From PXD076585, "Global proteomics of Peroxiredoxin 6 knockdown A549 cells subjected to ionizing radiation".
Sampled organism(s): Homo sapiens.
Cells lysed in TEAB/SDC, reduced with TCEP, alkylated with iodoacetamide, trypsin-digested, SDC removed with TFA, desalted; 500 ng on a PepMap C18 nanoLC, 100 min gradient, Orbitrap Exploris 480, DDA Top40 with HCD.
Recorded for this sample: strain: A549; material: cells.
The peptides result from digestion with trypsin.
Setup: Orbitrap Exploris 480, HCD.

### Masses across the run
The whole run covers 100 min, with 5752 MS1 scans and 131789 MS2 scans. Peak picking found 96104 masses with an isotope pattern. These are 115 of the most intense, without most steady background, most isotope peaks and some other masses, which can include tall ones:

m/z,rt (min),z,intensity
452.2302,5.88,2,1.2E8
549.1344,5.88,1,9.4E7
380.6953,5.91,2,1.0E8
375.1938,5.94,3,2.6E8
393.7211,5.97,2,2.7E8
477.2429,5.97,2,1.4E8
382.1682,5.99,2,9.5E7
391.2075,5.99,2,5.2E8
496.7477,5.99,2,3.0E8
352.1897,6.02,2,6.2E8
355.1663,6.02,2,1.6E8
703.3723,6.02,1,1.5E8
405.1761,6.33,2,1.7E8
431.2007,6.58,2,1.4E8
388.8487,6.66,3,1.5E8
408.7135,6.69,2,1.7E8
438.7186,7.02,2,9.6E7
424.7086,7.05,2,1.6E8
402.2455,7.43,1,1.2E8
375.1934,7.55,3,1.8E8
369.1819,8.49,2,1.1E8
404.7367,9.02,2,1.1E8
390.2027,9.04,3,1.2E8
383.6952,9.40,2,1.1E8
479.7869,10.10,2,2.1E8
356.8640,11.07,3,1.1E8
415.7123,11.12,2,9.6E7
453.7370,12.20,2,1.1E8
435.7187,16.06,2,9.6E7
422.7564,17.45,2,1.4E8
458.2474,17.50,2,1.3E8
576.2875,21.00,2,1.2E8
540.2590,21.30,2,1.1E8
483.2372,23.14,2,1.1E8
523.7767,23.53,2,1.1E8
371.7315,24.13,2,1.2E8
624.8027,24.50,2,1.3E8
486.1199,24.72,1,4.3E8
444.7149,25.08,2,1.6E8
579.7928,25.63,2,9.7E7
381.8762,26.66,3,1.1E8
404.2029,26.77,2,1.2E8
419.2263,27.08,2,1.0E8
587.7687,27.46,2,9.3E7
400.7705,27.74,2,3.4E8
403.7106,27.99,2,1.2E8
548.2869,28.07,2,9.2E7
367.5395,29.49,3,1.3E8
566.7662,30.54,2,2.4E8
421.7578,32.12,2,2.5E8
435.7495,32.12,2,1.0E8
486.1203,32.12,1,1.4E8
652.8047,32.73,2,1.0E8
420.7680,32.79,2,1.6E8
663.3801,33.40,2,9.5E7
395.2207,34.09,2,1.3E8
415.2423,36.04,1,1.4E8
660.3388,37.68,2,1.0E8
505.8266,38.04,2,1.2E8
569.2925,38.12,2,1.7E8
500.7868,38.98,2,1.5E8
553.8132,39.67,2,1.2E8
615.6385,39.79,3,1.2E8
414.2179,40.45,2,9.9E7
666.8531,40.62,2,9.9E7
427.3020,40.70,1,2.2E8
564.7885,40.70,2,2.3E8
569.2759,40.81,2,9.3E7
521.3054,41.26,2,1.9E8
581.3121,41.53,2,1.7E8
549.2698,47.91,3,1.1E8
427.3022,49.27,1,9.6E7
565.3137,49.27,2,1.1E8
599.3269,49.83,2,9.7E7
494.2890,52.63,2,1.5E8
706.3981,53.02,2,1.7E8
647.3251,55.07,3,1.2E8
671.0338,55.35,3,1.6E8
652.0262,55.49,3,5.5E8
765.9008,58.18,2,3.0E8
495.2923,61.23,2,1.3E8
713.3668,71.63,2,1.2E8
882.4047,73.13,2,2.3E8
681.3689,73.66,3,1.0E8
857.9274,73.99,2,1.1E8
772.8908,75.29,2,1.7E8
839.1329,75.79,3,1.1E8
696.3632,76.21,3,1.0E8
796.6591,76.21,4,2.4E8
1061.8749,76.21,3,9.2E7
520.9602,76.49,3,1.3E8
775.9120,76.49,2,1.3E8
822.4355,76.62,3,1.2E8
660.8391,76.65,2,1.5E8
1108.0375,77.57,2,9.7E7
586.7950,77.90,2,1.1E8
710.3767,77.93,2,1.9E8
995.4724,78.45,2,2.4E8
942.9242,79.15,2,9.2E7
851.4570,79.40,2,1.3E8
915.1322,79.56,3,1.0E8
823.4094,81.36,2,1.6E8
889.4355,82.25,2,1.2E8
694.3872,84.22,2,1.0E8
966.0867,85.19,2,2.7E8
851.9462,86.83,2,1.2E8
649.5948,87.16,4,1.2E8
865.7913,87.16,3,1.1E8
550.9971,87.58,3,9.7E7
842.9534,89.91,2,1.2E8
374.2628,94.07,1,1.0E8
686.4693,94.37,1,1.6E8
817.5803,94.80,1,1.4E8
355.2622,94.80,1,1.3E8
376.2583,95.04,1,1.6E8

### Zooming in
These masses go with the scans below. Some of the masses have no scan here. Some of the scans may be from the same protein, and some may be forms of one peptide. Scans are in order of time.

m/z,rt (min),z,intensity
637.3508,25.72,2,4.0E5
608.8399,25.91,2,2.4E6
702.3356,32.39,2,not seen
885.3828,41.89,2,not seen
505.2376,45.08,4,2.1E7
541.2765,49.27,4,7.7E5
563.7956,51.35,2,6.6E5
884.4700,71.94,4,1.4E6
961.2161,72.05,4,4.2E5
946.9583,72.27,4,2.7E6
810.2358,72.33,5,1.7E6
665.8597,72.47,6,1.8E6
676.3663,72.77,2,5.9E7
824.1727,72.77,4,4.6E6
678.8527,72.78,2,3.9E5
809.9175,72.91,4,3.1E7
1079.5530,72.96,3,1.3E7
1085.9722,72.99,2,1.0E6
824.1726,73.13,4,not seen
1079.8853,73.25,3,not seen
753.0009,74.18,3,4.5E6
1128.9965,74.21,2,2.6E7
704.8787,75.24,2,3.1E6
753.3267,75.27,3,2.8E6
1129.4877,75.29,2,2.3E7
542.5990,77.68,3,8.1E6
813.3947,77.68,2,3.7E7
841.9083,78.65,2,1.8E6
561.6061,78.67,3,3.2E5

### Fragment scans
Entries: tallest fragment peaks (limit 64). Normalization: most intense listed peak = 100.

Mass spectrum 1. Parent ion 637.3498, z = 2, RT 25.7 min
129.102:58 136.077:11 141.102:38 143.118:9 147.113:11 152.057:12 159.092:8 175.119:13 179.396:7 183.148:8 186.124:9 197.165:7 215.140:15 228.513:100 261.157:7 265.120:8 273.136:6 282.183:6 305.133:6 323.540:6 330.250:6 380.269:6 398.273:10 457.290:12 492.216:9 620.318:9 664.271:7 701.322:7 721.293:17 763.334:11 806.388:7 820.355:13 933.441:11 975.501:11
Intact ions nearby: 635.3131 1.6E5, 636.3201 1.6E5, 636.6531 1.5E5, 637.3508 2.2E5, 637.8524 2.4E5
Candidates:
  KLVIVGD(cam)GAC(cam)GK [very weak]
  K(cam)LVIVGDGAC(cam)GK [very weak]
Ion assignments, assuming the first: y1 147.113, y5 492.216, y6 664.271, y7 721.293, y8 820.355, y9 933.441, y1-H2O 129.102, y2-H2O 186.124

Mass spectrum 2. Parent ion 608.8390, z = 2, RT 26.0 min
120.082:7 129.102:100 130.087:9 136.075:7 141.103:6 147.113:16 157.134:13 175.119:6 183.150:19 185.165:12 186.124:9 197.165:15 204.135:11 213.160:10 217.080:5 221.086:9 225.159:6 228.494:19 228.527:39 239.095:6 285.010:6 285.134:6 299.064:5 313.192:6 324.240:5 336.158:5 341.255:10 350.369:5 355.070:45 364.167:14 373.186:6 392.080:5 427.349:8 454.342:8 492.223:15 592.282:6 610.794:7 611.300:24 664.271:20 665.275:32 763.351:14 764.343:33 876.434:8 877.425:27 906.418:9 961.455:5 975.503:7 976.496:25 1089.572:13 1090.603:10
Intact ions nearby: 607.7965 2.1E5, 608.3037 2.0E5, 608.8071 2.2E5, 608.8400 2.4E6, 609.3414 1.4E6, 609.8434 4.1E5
Candidates:
  KLVIVGDGAC(cam)GK [very strong]
Ion assignments: y1 147.113, y2 204.135, y3 364.167, y5 492.223, y7 664.271, y8 763.351, y9 876.434, y10 975.503, b3 341.255, b4 454.342, y1-H2O 129.102, y1-NH3 130.087, y2-H2O 186.124, b2-NH3 225.159

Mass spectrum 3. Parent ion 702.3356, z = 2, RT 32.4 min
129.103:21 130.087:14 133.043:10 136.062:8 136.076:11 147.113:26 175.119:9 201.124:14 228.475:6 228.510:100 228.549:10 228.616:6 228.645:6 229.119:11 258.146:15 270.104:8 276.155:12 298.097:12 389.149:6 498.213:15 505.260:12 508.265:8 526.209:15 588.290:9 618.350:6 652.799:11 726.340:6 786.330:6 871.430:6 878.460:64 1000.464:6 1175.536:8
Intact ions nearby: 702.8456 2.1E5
Candidates:
  VEC(cam)HPYLTQEK [very strong]
Ion assignments: y1 147.113, y2 276.155, y4 505.260, y5 618.350, y7 878.460, y8^2 508.265, y9 1175.536, y9^2 588.290, y10^2 652.799, b2 229.119, b3 389.149, b4 526.209, b6 786.330, b8 1000.464, y1-H2O 129.103, y1-NH3 130.087, y2-H2O 258.146, a2 201.124, a4 498.213, C(cam)H-CO internal 270.104, C(cam)H internal 298.097, immonium C(cam) 133.043, immonium Y 136.076

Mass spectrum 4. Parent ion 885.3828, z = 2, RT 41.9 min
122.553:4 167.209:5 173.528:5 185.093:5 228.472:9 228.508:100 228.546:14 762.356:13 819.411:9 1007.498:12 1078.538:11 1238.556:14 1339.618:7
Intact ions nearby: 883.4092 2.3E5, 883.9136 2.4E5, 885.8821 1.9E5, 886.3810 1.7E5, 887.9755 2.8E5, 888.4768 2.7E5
Candidates:
  MDPSTC(cam)ASTGSVQWSR [strong]
Ion assignments: y7 819.411, y9 1007.498, y10 1078.538, y11 1238.556, y12 1339.618, y14^2 762.356

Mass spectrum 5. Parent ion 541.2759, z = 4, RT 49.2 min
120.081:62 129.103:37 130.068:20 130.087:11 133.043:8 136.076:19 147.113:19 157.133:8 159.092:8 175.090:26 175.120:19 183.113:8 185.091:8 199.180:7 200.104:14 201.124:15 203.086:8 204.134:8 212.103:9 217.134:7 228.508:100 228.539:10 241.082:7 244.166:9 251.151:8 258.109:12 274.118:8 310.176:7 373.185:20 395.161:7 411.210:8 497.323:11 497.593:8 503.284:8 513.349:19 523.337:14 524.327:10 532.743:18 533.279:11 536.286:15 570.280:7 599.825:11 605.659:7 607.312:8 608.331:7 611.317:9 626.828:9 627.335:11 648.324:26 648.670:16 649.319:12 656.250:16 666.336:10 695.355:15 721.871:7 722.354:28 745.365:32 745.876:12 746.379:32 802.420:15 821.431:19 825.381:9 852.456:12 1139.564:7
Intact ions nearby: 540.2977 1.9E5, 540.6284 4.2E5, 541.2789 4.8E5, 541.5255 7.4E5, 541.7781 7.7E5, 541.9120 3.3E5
Candidates:
  MAQEVLTHLKEHPDAWTR [very strong]
Ion assignments: y1 175.120, y4 533.279, y6 745.365, y6^2 373.185, y9 1139.564, y9^2 570.280, y10^2 626.828, y11^2 695.355, y12^2 745.876, y12^3 497.593, y13^2 802.420, y15^3 611.317, b2 203.086, a2 175.090, immonium W 159.092, y10^2 13C 627.335

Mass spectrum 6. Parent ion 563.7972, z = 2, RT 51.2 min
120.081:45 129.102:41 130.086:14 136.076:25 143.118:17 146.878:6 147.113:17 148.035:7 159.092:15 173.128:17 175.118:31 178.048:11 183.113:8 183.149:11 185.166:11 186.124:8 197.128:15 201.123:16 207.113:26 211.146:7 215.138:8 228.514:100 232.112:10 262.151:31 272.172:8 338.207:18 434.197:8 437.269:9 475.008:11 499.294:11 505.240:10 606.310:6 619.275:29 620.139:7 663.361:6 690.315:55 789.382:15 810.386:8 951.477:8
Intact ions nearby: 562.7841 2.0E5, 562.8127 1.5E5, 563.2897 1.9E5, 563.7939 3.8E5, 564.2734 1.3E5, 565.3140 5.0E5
Candidates:
  (pyro)-QLIVANAGDSR [very strong]
Ion assignments: y1 175.118, y2 262.151, y4 434.197, y5 505.240, y6 619.275, y7 690.315, y8 789.382, b3 338.207, b4 437.269, b2-H2O 207.113, a2 197.128

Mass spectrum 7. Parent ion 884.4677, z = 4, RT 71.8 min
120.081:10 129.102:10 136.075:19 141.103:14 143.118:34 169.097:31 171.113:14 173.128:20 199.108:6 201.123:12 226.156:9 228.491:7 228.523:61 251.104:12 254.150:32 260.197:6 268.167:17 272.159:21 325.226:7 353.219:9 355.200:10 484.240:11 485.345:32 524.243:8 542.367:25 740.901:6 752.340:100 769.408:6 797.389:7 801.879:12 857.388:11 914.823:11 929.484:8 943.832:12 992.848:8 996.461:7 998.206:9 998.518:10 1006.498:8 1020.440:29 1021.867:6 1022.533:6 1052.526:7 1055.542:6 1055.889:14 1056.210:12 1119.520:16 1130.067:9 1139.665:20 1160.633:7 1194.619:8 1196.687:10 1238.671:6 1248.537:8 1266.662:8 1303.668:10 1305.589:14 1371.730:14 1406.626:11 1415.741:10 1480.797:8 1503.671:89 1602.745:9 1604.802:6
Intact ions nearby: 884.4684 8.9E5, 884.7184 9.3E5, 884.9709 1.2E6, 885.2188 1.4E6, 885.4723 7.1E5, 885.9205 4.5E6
Candidates:
  GITVTAYSPLGSPDRPWAK(cam)PEDPSLLEDPKIK [very weak]
  GITVTAYSPLGSPD(cam)RPWAKPEDPSLLEDPKIK [very weak]
Ion assignments, assuming the first: y2 260.197, y4 485.345, y10 1139.665, y13 1480.797, y13^2 740.901, y20^2 1194.619, y22^2 1266.662, y24^2 1371.730, y24^3 914.823, y25^3 943.832, y27^3 1021.867, y28^3 1055.542, b2 171.113, b3 272.159, y1-H2O 129.102, b3-H2O 254.150, b4-H2O 353.219, a2 143.118, PLG internal 268.167, SPLG internal 355.200, immonium Y 136.075

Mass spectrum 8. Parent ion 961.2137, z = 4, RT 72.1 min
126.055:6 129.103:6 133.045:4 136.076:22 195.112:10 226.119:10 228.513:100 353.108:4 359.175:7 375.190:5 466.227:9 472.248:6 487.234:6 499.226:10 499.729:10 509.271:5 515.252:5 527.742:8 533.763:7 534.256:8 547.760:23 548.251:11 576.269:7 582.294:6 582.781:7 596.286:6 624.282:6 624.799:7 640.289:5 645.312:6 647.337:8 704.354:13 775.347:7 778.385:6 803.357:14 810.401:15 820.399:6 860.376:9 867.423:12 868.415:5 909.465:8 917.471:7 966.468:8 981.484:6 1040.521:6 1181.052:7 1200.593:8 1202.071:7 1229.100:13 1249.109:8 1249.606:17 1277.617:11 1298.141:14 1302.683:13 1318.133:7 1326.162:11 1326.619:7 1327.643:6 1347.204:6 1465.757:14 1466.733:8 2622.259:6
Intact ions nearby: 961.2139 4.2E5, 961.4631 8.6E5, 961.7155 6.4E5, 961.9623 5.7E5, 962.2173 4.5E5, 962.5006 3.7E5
Candidates:
  YGPQYGHPPPPPPPPEYGPH(cam)ADSPVLMVYGLDQSK [very weak]
  YGPQYGHPPPPPPPPEYGPHADSPVLMVYGLD(cam)QSK [very weak]
  YGPQYGHPPPPPPPPEYGPHAD(cam)SPVLMVYGLDQSK [very weak]
  YGPQYGHPPPPPPPPE(cam)YGPHADSPVLMVYGLDQSK [very weak]
Ion assignments, assuming the first: y6 647.337, y7 810.401, y8 909.465, y9 1040.521, y22^2 1229.100, y23^2 1277.617, y24^2 1326.162, y27^3 981.484, b7 803.357, b9^2 499.226, b10^2 547.760, b11^2 596.286, y1-H2O 129.103, immonium Y 136.076, b9^2 13C 499.729

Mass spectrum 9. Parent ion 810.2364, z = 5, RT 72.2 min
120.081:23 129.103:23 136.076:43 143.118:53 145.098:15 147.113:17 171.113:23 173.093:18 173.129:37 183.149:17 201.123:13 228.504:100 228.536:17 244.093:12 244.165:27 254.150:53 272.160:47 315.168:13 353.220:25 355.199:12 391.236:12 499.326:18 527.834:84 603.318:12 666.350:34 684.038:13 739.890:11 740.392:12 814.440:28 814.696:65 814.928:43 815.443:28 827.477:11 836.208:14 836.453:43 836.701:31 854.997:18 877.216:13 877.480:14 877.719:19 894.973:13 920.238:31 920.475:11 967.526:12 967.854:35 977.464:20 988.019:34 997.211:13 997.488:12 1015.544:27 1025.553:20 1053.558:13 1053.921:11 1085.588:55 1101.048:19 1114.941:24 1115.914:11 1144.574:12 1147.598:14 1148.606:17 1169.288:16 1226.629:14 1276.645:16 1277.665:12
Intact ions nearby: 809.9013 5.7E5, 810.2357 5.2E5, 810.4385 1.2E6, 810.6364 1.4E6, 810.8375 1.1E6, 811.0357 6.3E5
Candidates:
  GITVTAYSPLGSPDRPWAKPEDPSLLEDPK(cam)IKEIAAK [very weak]
  GITVTAYSPLGSPDRPWAKPEDPSLLEDPKIK(cam)EIAAK [very weak]
  GITVTAYSPLGSPDRPWAKPEDPSLLEDPKIKE(cam)IAAK [very weak]
Ion assignments, assuming the first: y1 147.113, y3^2 145.098, y9^2 527.834, y15^2 854.997, y18^2 1025.553, y18^3 684.038, y25^3 967.526, y27^3 1015.544, y29^3 1085.588, b2 171.113, b3 272.160, b12 1147.598, y1-H2O 129.103, y2-NH3 201.123, b3-H2O 254.150, b4-H2O 353.220, b13-H2O 1226.629, a2 143.118, a3 244.165, KPE internal 355.199, immonium Y 136.076, y25^3 13C 967.854, b12 13C 1148.606

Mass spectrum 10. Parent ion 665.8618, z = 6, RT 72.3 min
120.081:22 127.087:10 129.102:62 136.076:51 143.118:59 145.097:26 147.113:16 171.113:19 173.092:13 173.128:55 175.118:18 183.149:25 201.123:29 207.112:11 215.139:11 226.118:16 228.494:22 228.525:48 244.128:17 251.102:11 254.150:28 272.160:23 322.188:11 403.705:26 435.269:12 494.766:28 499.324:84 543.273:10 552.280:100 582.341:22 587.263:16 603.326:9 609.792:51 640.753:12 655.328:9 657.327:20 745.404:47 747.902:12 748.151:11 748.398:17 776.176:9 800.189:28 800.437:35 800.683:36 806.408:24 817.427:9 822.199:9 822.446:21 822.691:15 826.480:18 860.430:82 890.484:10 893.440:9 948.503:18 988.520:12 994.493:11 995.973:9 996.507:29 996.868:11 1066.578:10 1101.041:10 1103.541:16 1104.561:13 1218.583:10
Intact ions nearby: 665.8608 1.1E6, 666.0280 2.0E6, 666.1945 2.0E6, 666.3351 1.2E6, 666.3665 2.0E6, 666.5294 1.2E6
Candidates:
  GITVTAYSPLGSPDRPWAKPEDPSLLEDPKIKEIAAK [weak]
Ion assignments: y1 147.113, y3^2 145.097, y9^2 499.324, y15^2 826.480, y29^3 1066.578, b2 171.113, b3 272.160, y1-H2O 129.102, y2-NH3 201.123, b3-H2O 254.150, a2 143.118, PSLLED internal 655.328, immonium Y 136.076

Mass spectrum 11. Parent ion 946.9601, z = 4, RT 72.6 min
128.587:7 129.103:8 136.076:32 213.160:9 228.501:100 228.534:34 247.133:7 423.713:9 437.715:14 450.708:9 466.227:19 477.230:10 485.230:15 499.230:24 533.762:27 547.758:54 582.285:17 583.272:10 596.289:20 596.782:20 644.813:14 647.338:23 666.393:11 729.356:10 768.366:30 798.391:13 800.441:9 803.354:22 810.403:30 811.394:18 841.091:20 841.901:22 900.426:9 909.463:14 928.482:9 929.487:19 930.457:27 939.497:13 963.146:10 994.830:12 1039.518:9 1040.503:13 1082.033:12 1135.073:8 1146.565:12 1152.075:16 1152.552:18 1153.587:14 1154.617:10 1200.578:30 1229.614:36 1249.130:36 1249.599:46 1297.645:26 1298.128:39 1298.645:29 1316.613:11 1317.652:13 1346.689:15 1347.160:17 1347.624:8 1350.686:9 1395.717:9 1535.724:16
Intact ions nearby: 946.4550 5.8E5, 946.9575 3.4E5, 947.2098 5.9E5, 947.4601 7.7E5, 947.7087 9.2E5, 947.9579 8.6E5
Candidates:
  YGPQYGHPPPPPPPPEYGPHADSPVLMVYGLDQSK [strong]
Ion assignments: y4 477.230, y6 647.338, y7 810.403, y8 909.463, y9 1040.503, y10 1153.587, y21^2 1152.075, y21^3 768.366, y22^2 1200.578, y23^2 1249.130, y24^2 1297.645, y28^3 994.830, b7 803.354, b8^2 450.708, b9^2 499.230, b10^2 547.758, b11^2 596.289, b12^2 644.813, b25^2 1316.613, y1-H2O 129.103, immonium Y 136.076

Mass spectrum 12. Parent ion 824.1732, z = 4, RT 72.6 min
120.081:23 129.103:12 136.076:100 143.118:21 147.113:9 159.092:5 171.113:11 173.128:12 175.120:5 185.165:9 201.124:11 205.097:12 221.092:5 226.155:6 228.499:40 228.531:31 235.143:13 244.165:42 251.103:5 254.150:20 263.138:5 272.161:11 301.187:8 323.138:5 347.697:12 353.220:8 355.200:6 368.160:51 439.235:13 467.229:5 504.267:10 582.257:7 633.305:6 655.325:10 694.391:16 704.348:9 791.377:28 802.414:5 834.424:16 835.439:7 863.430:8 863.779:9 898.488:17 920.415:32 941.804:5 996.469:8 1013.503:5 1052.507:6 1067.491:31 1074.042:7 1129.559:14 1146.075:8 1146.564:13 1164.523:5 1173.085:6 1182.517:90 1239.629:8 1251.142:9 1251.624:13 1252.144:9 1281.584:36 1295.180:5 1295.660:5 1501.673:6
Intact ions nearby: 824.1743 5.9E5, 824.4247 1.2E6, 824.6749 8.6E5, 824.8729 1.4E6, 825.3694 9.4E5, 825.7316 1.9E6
Candidates:
  GITVTAYSPLGSPDRPWAK(cam)PEDPSLLEDPK [very weak]
  GITVTAYSPLGSPD(cam)RPWAKPEDPSLLEDPK [very weak]
Ion assignments, assuming the first: y1 147.113, y2 244.165, y8 898.488, y9 1013.503, y11 1239.629, y18^2 1074.042, y20^2 1146.075, y22^2 1251.142, y22^3 834.424, y23^3 863.430, b2 171.113, b3 272.161, y1-H2O 129.103, y2-H2O 226.155, y9-NH3 996.469, y12-NH3^2 704.348, b3-H2O 254.150, b4-H2O 353.220, a2 143.118, SPLG internal 355.200, immonium Y 136.076, immonium W 159.092

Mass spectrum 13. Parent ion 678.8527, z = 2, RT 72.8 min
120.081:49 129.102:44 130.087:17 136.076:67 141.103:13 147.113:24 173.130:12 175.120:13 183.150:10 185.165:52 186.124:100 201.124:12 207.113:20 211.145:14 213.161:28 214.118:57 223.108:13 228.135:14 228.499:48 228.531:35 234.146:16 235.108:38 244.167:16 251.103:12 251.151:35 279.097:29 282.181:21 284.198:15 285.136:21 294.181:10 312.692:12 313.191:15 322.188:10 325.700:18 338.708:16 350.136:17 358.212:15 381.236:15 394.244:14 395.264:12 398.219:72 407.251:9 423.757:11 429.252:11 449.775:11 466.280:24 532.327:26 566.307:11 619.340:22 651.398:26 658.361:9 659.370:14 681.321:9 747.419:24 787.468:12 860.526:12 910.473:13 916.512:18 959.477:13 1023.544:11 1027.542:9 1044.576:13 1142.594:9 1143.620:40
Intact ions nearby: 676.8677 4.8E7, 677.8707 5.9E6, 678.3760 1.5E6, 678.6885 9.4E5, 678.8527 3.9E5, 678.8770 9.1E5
Candidates:
  YDAFLASESLIK [very strong]
Ion assignments: y1 147.113, y7 747.419, y8 860.526, b2 279.097, b3 350.136, b6 681.321, y1-H2O 129.102, y1-NH3 130.087, y6-NH3 659.370, a2 251.103, immonium F 120.081, immonium Y 136.076

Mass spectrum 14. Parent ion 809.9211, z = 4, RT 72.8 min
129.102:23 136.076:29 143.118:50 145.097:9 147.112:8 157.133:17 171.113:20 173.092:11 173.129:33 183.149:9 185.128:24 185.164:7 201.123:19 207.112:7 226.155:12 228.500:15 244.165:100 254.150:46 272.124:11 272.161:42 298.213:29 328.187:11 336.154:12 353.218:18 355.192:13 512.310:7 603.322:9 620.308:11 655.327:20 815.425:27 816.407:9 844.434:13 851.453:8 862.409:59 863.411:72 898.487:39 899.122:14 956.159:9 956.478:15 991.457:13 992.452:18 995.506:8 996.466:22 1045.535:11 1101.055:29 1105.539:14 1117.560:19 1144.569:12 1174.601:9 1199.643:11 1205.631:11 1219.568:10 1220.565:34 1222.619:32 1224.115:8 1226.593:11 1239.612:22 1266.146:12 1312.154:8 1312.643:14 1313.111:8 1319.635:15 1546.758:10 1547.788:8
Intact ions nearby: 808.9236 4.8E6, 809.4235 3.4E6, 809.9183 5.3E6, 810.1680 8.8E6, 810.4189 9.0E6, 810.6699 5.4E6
Candidates:
  GITVTAYSPLGSPDRPWAKPEDPSLLEDPK [strong]
Ion assignments: y1 147.112, y2 244.165, y8 898.487, y11 1239.612, y11^2 620.308, y18^2 1045.535, y20^2 1117.560, y22^2 1222.619, y22^3 815.425, y23^2 1266.146, y23^3 844.434, y26^3 956.159, b2 171.113, b3 272.161, y1-H2O 129.102, y2-H2O 226.155, y9-H2O 995.506, b3-H2O 254.150, b4-H2O 353.218, a2 143.118, TA-CO internal 145.097, TA internal 173.092, TV-CO internal 173.129, TV internal 201.123, TAY internal 336.154, PSLLED internal 655.327, immonium Y 136.076
Another precursor seems to contribute: AILVDLEPGTMDSVR, 2+, precursor 808.42. Ions: b2 185.128, b3 298.213, b5 512.310, y8 862.409, y9 991.457, y11 1219.568

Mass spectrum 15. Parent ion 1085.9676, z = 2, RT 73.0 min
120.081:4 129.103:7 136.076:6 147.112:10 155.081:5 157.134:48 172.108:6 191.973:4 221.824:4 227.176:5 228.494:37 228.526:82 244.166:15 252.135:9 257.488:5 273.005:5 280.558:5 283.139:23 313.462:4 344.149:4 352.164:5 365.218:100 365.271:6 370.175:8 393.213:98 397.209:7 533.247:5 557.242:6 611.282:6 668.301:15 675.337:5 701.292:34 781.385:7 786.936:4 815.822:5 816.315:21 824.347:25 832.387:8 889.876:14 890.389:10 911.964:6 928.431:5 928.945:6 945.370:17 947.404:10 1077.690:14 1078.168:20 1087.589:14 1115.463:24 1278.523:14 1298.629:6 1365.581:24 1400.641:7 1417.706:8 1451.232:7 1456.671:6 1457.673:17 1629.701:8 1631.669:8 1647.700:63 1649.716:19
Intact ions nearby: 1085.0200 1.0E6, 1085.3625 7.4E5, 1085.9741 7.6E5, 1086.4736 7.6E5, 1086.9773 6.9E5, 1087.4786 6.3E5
Candidates:
  (pyro)-QPAIMPGQSYGLEDGSC(cam)SYK [very strong]
Ion assignments: y1 147.112, y3 397.209, y4 557.242, y6 701.292, y7 816.315, y8 945.370, y10 1115.463, y11 1278.523, y12 1365.581, y15 1647.700, y15^2 824.347, y16^2 889.876, b4 393.213, y1-H2O 129.103, y15-H2O 1629.701, y15-NH3^2 815.822, a3 252.135, a4 365.218, PGQ internal 283.139, PGQS internal 370.175, immonium Y 136.076

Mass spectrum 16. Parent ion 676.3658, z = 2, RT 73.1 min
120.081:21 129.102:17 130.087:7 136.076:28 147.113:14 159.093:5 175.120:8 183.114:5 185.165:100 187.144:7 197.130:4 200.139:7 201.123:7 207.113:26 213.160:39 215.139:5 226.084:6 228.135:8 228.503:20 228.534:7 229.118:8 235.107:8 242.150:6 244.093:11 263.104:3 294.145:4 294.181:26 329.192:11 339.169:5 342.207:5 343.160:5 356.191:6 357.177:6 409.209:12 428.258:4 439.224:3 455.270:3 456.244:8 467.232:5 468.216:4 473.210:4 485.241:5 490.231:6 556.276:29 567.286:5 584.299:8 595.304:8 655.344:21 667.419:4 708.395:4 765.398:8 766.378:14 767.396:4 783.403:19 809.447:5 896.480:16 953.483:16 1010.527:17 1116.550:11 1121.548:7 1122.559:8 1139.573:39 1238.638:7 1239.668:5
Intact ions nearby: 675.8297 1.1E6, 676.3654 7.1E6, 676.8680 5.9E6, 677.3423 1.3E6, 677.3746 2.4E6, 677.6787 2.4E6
Candidates:
  IVENIQVFDFK [very strong]
Ion assignments: y1 147.113, y2 294.181, y3 409.209, y4 556.276, y5 655.344, y6 783.403, y7 896.480, y8 1010.527, y9 1139.573, y10 1238.638, b2 213.160, b4 456.244, y1-H2O 129.102, y1-NH3 130.087, y6-H2O 765.398, y6-NH3 766.378, a2 185.165, NI-CO internal 200.139, VE-CO internal 201.123, EN-H2O internal 226.084, NI internal 228.135, VE internal 229.118, FD-CO internal 235.107, IQ internal 242.150, EN internal 244.093, FD internal 263.104, VEN internal 343.160, NIQ internal 356.191, ENI internal 357.177, QVFD internal 490.231, immonium F 120.081

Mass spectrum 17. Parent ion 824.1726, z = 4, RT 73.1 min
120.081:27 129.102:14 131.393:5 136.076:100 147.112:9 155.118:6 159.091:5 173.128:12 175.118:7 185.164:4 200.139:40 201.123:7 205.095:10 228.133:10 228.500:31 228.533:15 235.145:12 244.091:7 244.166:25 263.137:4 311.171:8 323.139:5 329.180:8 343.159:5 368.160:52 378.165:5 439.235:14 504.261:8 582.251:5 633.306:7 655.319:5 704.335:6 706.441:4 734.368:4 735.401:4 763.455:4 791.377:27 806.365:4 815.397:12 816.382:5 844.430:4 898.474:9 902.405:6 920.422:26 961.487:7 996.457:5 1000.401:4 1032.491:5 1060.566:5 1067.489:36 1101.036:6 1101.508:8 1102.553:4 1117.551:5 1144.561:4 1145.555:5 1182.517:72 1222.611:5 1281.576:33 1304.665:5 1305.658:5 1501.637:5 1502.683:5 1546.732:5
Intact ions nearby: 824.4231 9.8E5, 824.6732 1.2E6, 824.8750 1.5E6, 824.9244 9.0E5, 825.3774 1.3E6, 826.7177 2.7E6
Candidates:
  (cam)-GITVTAYSPLGSPDRPWAKPEDPSLLEDPK [very weak]
Ion assignments: y1 147.112, y2 244.166, y8 898.474, y20^2 1117.551, y22^2 1222.611, y23^3 844.430, b2 228.133, b3 329.180, b10 1060.566, y1-H2O 129.102, b3-H2O 311.171, a2 200.139, immonium Y 136.076, immonium W 159.091

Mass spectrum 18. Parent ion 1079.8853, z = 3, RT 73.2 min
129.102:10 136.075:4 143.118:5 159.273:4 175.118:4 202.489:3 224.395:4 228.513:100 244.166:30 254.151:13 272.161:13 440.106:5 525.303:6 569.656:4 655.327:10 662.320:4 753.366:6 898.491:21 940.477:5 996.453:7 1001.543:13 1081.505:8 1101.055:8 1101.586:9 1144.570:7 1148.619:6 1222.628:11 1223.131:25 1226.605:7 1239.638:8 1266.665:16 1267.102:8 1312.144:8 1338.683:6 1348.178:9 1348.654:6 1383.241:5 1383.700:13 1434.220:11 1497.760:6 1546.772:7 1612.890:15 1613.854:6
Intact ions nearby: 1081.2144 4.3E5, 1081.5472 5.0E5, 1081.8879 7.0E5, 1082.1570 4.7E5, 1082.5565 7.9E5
Candidates: unknown

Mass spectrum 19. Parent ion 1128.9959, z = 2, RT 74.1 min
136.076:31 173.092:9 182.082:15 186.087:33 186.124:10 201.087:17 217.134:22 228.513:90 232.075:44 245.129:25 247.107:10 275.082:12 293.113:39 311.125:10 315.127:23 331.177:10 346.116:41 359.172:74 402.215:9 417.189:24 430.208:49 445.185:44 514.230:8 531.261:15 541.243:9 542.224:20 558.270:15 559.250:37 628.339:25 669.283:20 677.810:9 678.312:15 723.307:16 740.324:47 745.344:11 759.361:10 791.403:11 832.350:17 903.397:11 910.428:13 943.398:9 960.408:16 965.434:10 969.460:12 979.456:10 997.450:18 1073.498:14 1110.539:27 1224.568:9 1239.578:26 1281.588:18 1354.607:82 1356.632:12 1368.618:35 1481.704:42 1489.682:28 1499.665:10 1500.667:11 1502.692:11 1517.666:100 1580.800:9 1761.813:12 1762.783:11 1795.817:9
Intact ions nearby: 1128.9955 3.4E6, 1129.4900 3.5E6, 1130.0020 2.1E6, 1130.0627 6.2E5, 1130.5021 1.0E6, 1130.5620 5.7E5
Candidates:
  AC(cam)NVLQSSHLEDYPFNAEY [very strong]
Ion assignments: y1 182.082, y2 311.125, y6 740.324, y7 903.397, b2 232.075, b3 346.116, b4 445.185, b5 558.270, b9 997.450, b10 1110.539, b11 1239.578, b12 1354.607, b12^2 677.810, b13 1517.666, b15 1761.813, y2-H2O 293.113, y6-NH3 723.307, b5-NH3 541.243, b9-H2O 979.456, b12-NH3^2 669.283, b13-H2O 1499.665, b17-NH3^2 965.434, a4 417.189, a9 969.460, a13 1489.682, AE-CO internal 173.092, NA internal 186.087, AE internal 201.087, PF-CO internal 217.134, PF internal 245.129, C(cam)N internal 275.082, PFN internal 359.172, PFNA internal 430.208, PFNAE internal 559.250, immonium Y 136.076, b12^2 13C 678.312, b13-H2O 13C 1500.667

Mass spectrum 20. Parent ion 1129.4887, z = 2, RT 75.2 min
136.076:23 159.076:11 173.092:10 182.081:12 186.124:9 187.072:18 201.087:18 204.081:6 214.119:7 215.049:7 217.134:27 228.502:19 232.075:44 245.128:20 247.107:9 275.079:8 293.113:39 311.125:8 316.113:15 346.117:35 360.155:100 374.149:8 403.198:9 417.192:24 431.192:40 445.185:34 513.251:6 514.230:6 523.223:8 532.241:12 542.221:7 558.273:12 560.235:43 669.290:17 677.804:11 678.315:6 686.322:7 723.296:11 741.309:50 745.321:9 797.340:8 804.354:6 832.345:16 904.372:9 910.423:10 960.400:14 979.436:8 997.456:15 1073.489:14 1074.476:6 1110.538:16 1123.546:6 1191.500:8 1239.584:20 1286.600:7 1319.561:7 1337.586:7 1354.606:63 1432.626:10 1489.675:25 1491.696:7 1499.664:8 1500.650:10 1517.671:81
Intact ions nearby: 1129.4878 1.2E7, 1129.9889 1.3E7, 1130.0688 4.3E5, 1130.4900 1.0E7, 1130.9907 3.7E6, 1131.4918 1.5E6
Compared with scan 19, this peptide measures about 0.99 Da heavier. Recurring here: scan 19's b9, b10, b11, b12, b12^2, b13, y1 and y2. Shifted by that mass: that scan's y6 to 741.309, y7 to 904.372.
Candidates:
  AC(cam)NVLQSSHLEDYPFN(deam)AEY [strong]
Ion assignments: y1 182.081, y2 311.125, y6 741.309, y7 904.372, b2 232.075, b3 346.117, b4 445.185, b5 558.273, b6 686.322, b9 997.456, b10 1110.538, b11 1239.584, b12 1354.606, b12^2 677.804, b13 1517.671, y2-H2O 293.113, y6-H2O 723.296, b9-H2O 979.436, b12-NH3 1337.586, b13-H2O 1499.664, b13-NH3 1500.650, a2 204.081, a4 417.192, a13 1489.675, N(deam)A-CO internal 159.076, AE-CO internal 173.092, NV-CO internal 186.124, N(deam)A internal 187.072, AE internal 201.087, NV internal 214.119, PF-CO internal 217.134, PF internal 245.128, C(cam)N internal 275.079, N(deam)AE internal 316.113, PFN(deam) internal 360.155, C(cam)NV internal 374.149, PFN(deam)A internal 431.192, PFN(deam)AE internal 560.235, immonium Y 136.076

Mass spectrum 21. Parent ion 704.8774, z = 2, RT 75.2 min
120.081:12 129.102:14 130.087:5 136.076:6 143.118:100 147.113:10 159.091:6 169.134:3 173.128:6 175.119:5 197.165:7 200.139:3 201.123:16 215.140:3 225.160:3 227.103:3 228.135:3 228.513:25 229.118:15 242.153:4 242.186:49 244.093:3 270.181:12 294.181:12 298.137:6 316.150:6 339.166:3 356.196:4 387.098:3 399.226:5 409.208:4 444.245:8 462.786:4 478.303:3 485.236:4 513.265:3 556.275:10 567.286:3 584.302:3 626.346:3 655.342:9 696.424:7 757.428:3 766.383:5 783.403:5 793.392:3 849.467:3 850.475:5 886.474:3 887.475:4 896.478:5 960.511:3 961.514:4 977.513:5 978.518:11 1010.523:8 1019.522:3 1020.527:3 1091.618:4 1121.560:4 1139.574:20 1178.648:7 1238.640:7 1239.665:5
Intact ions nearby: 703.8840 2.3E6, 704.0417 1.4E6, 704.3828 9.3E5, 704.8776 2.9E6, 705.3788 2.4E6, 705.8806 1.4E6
Against scan 16, the neutral mass is about 57.02 Da heavier. The peaks in common include scan 16's y3, y4, y5, y6, y7, y8, y9 and y10. Shifted by that mass: scan 16's b2 to 270.181, b4 to 513.265.
Candidates:
  (cam)-IVENIQVFDFK [strong]
Ion assignments: y1 147.113, y2 294.181, y3 409.208, y4 556.275, y5 655.342, y6 783.403, y7 896.478, y8 1010.523, y9 1139.574, y10 1238.640, b2 270.181, b3 399.226, b4 513.265, b5 626.346, y1-H2O 129.102, y1-NH3 130.087, y6-NH3 766.383, y9-H2O 1121.560, a1 143.118, a2 242.186, NI-CO internal 200.139, VE-CO internal 201.123, NI internal 228.135, VE internal 229.118, EN internal 244.093, ENIQ internal 485.236, immonium F 120.081

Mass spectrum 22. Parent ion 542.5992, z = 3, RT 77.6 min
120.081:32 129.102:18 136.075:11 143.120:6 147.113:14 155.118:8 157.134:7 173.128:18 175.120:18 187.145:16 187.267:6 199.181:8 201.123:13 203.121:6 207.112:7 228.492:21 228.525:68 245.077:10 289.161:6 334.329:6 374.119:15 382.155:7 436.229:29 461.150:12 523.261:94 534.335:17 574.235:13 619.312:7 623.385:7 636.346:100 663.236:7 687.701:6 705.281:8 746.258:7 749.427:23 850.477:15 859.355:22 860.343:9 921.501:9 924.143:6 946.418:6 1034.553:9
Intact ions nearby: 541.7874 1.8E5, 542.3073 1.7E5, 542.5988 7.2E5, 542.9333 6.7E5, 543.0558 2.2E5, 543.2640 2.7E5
Candidates:
  LSDEEMATILSFNR [very strong]
Ion assignments: y1 175.120, y2 289.161, y3 436.229, y4 523.261, y5 636.346, y6 749.427, y7 850.477, y8 921.501, b2 201.123, b5 574.235, b6 705.281, y5-NH3 619.312, y9-H2O 1034.553, b8-H2O 859.355, a2 173.128, DE internal 245.077, DEE internal 374.119, SDEE internal 461.150, immonium F 120.081

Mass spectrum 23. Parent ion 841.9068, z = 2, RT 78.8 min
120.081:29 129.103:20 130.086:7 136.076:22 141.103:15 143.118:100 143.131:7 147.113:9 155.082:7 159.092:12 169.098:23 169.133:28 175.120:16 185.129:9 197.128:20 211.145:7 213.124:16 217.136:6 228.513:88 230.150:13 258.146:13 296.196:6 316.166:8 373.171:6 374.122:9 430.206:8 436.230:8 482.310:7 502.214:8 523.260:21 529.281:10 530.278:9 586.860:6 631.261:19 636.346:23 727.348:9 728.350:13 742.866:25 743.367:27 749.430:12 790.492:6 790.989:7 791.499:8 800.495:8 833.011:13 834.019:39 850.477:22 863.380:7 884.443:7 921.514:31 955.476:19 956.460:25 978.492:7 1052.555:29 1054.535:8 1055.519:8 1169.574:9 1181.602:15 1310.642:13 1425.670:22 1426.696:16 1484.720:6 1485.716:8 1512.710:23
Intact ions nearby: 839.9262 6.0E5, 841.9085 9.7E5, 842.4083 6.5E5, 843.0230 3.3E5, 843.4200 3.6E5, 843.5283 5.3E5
Compared with scan 22, the neutral mass is about 57.02 Da heavier. Shared peaks include that scan's y1, y3, y4, y5, y6, y7 and y8. Shifted by that mass: scan 22's b2 to 258.146, b5 to 631.261.
Candidates:
  (cam)-LSDEEMATILSFNR [strong]
Ion assignments: y1 175.120, y3 436.230, y4 523.260, y5 636.346, y6 749.430, y7 850.477, y8 921.514, y9 1052.555, y10 1181.602, y11 1310.642, y12 1425.670, y13 1512.710, b2 258.146, b3 373.171, b4 502.214, b5 631.261, a1 143.118, a2 230.150, DEE internal 374.122, immonium F 120.081

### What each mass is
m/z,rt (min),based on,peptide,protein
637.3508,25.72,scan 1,KLVIVGD(cam)GAC(cam)GK (only a guess),"RHOA (or a close relative), if the peptide is right"
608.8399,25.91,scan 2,KLVIVGDGAC(cam)GK,RHOA (or a close relative)
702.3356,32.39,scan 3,VEC(cam)HPYLTQEK,AKR1B10 (or a close relative)
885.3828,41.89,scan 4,MDPSTC(cam)ASTGSVQWSR,ADAM10
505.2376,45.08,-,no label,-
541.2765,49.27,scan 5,MAQEVLTHLKEHPDAWTR,XPO1
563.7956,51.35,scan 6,(pyro)-QLIVANAGDSR,PPM1G
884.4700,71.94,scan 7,GITVTAYSPLGSPDRPWAK(cam)PEDPSLLEDPKIK (only a guess),"AKR1B10 (or a close relative), if the peptide is right"
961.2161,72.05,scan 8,YGPQYGHPPPPPPPPEYGPH(cam)ADSPVLMVYGLDQSK (only a guess),"HNRNPL, if the peptide is right"
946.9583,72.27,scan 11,YGPQYGHPPPPPPPPEYGPHADSPVLMVYGLDQSK,HNRNPL
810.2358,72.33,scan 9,GITVTAYSPLGSPDRPWAKPEDPSLLEDPK(cam)IKEIAAK (only a guess),"AKR1B10 (or a close relative), if the peptide is right"
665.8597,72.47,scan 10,GITVTAYSPLGSPDRPWAKPEDPSLLEDPKIKEIAAK (uncertain),"AKR1B10 (or a close relative), if the peptide is right"
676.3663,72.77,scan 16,IVENIQVFDFK,AKR1B10 (or a close relative)
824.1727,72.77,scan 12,GITVTAYSPLGSPDRPWAK(cam)PEDPSLLEDPK (only a guess),"AKR1B10 (or a close relative), if the peptide is right"
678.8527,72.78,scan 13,YDAFLASESLIK,RPL10A
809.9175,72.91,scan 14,GITVTAYSPLGSPDRPWAKPEDPSLLEDPK,AKR1B10 (or a close relative)
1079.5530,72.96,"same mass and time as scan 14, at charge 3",GITVTAYSPLGSPDRPWAKPEDPSLLEDPK,AKR1B10 (or a close relative)
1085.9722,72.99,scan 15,(pyro)-QPAIMPGQSYGLEDGSC(cam)SYK,HNRNPL
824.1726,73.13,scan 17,(cam)-GITVTAYSPLGSPDRPWAKPEDPSLLEDPK (only a guess),"AKR1B10 (or a close relative), if the peptide is right"
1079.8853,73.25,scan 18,no label,-
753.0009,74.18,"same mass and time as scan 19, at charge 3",AC(cam)NVLQSSHLEDYPFNAEY,AKR1B10
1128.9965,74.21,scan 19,AC(cam)NVLQSSHLEDYPFNAEY,AKR1B10
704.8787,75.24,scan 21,(cam)-IVENIQVFDFK,AKR1B10 (or a close relative)
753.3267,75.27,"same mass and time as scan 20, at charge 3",AC(cam)NVLQSSHLEDYPFN(deam)AEY,AKR1B10
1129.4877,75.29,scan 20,AC(cam)NVLQSSHLEDYPFN(deam)AEY,AKR1B10
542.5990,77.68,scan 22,LSDEEMATILSFNR,AKR1B10 (or a close relative)
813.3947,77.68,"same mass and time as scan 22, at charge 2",LSDEEMATILSFNR,AKR1B10 (or a close relative)
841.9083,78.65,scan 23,(cam)-LSDEEMATILSFNR,AKR1B10 (or a close relative)
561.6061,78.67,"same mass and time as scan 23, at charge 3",(cam)-LSDEEMATILSFNR,AKR1B10 (or a close relative)

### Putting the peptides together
- Scans 3, 14, 16, 19, 20, 21, 22 and 23: 5 peptides of Aldo-keto reductase family 1 member B10 (AKR1B10, O60218). These scans cover residues 185-195, 204-233, 270-294 and 298-316 of its 316 residues. 4 of the peptides could also come from a close relative. Scans 7, 9, 10, 12 and 17 may belong here too.
- Scans 11 and 15: 2 peptides of Heterogeneous nuclear ribonucleoprotein L (HNRNPL, P14866). These scans cover residues 359-393 and 456-475 of its 589 residues. Scan 8 may belong here too.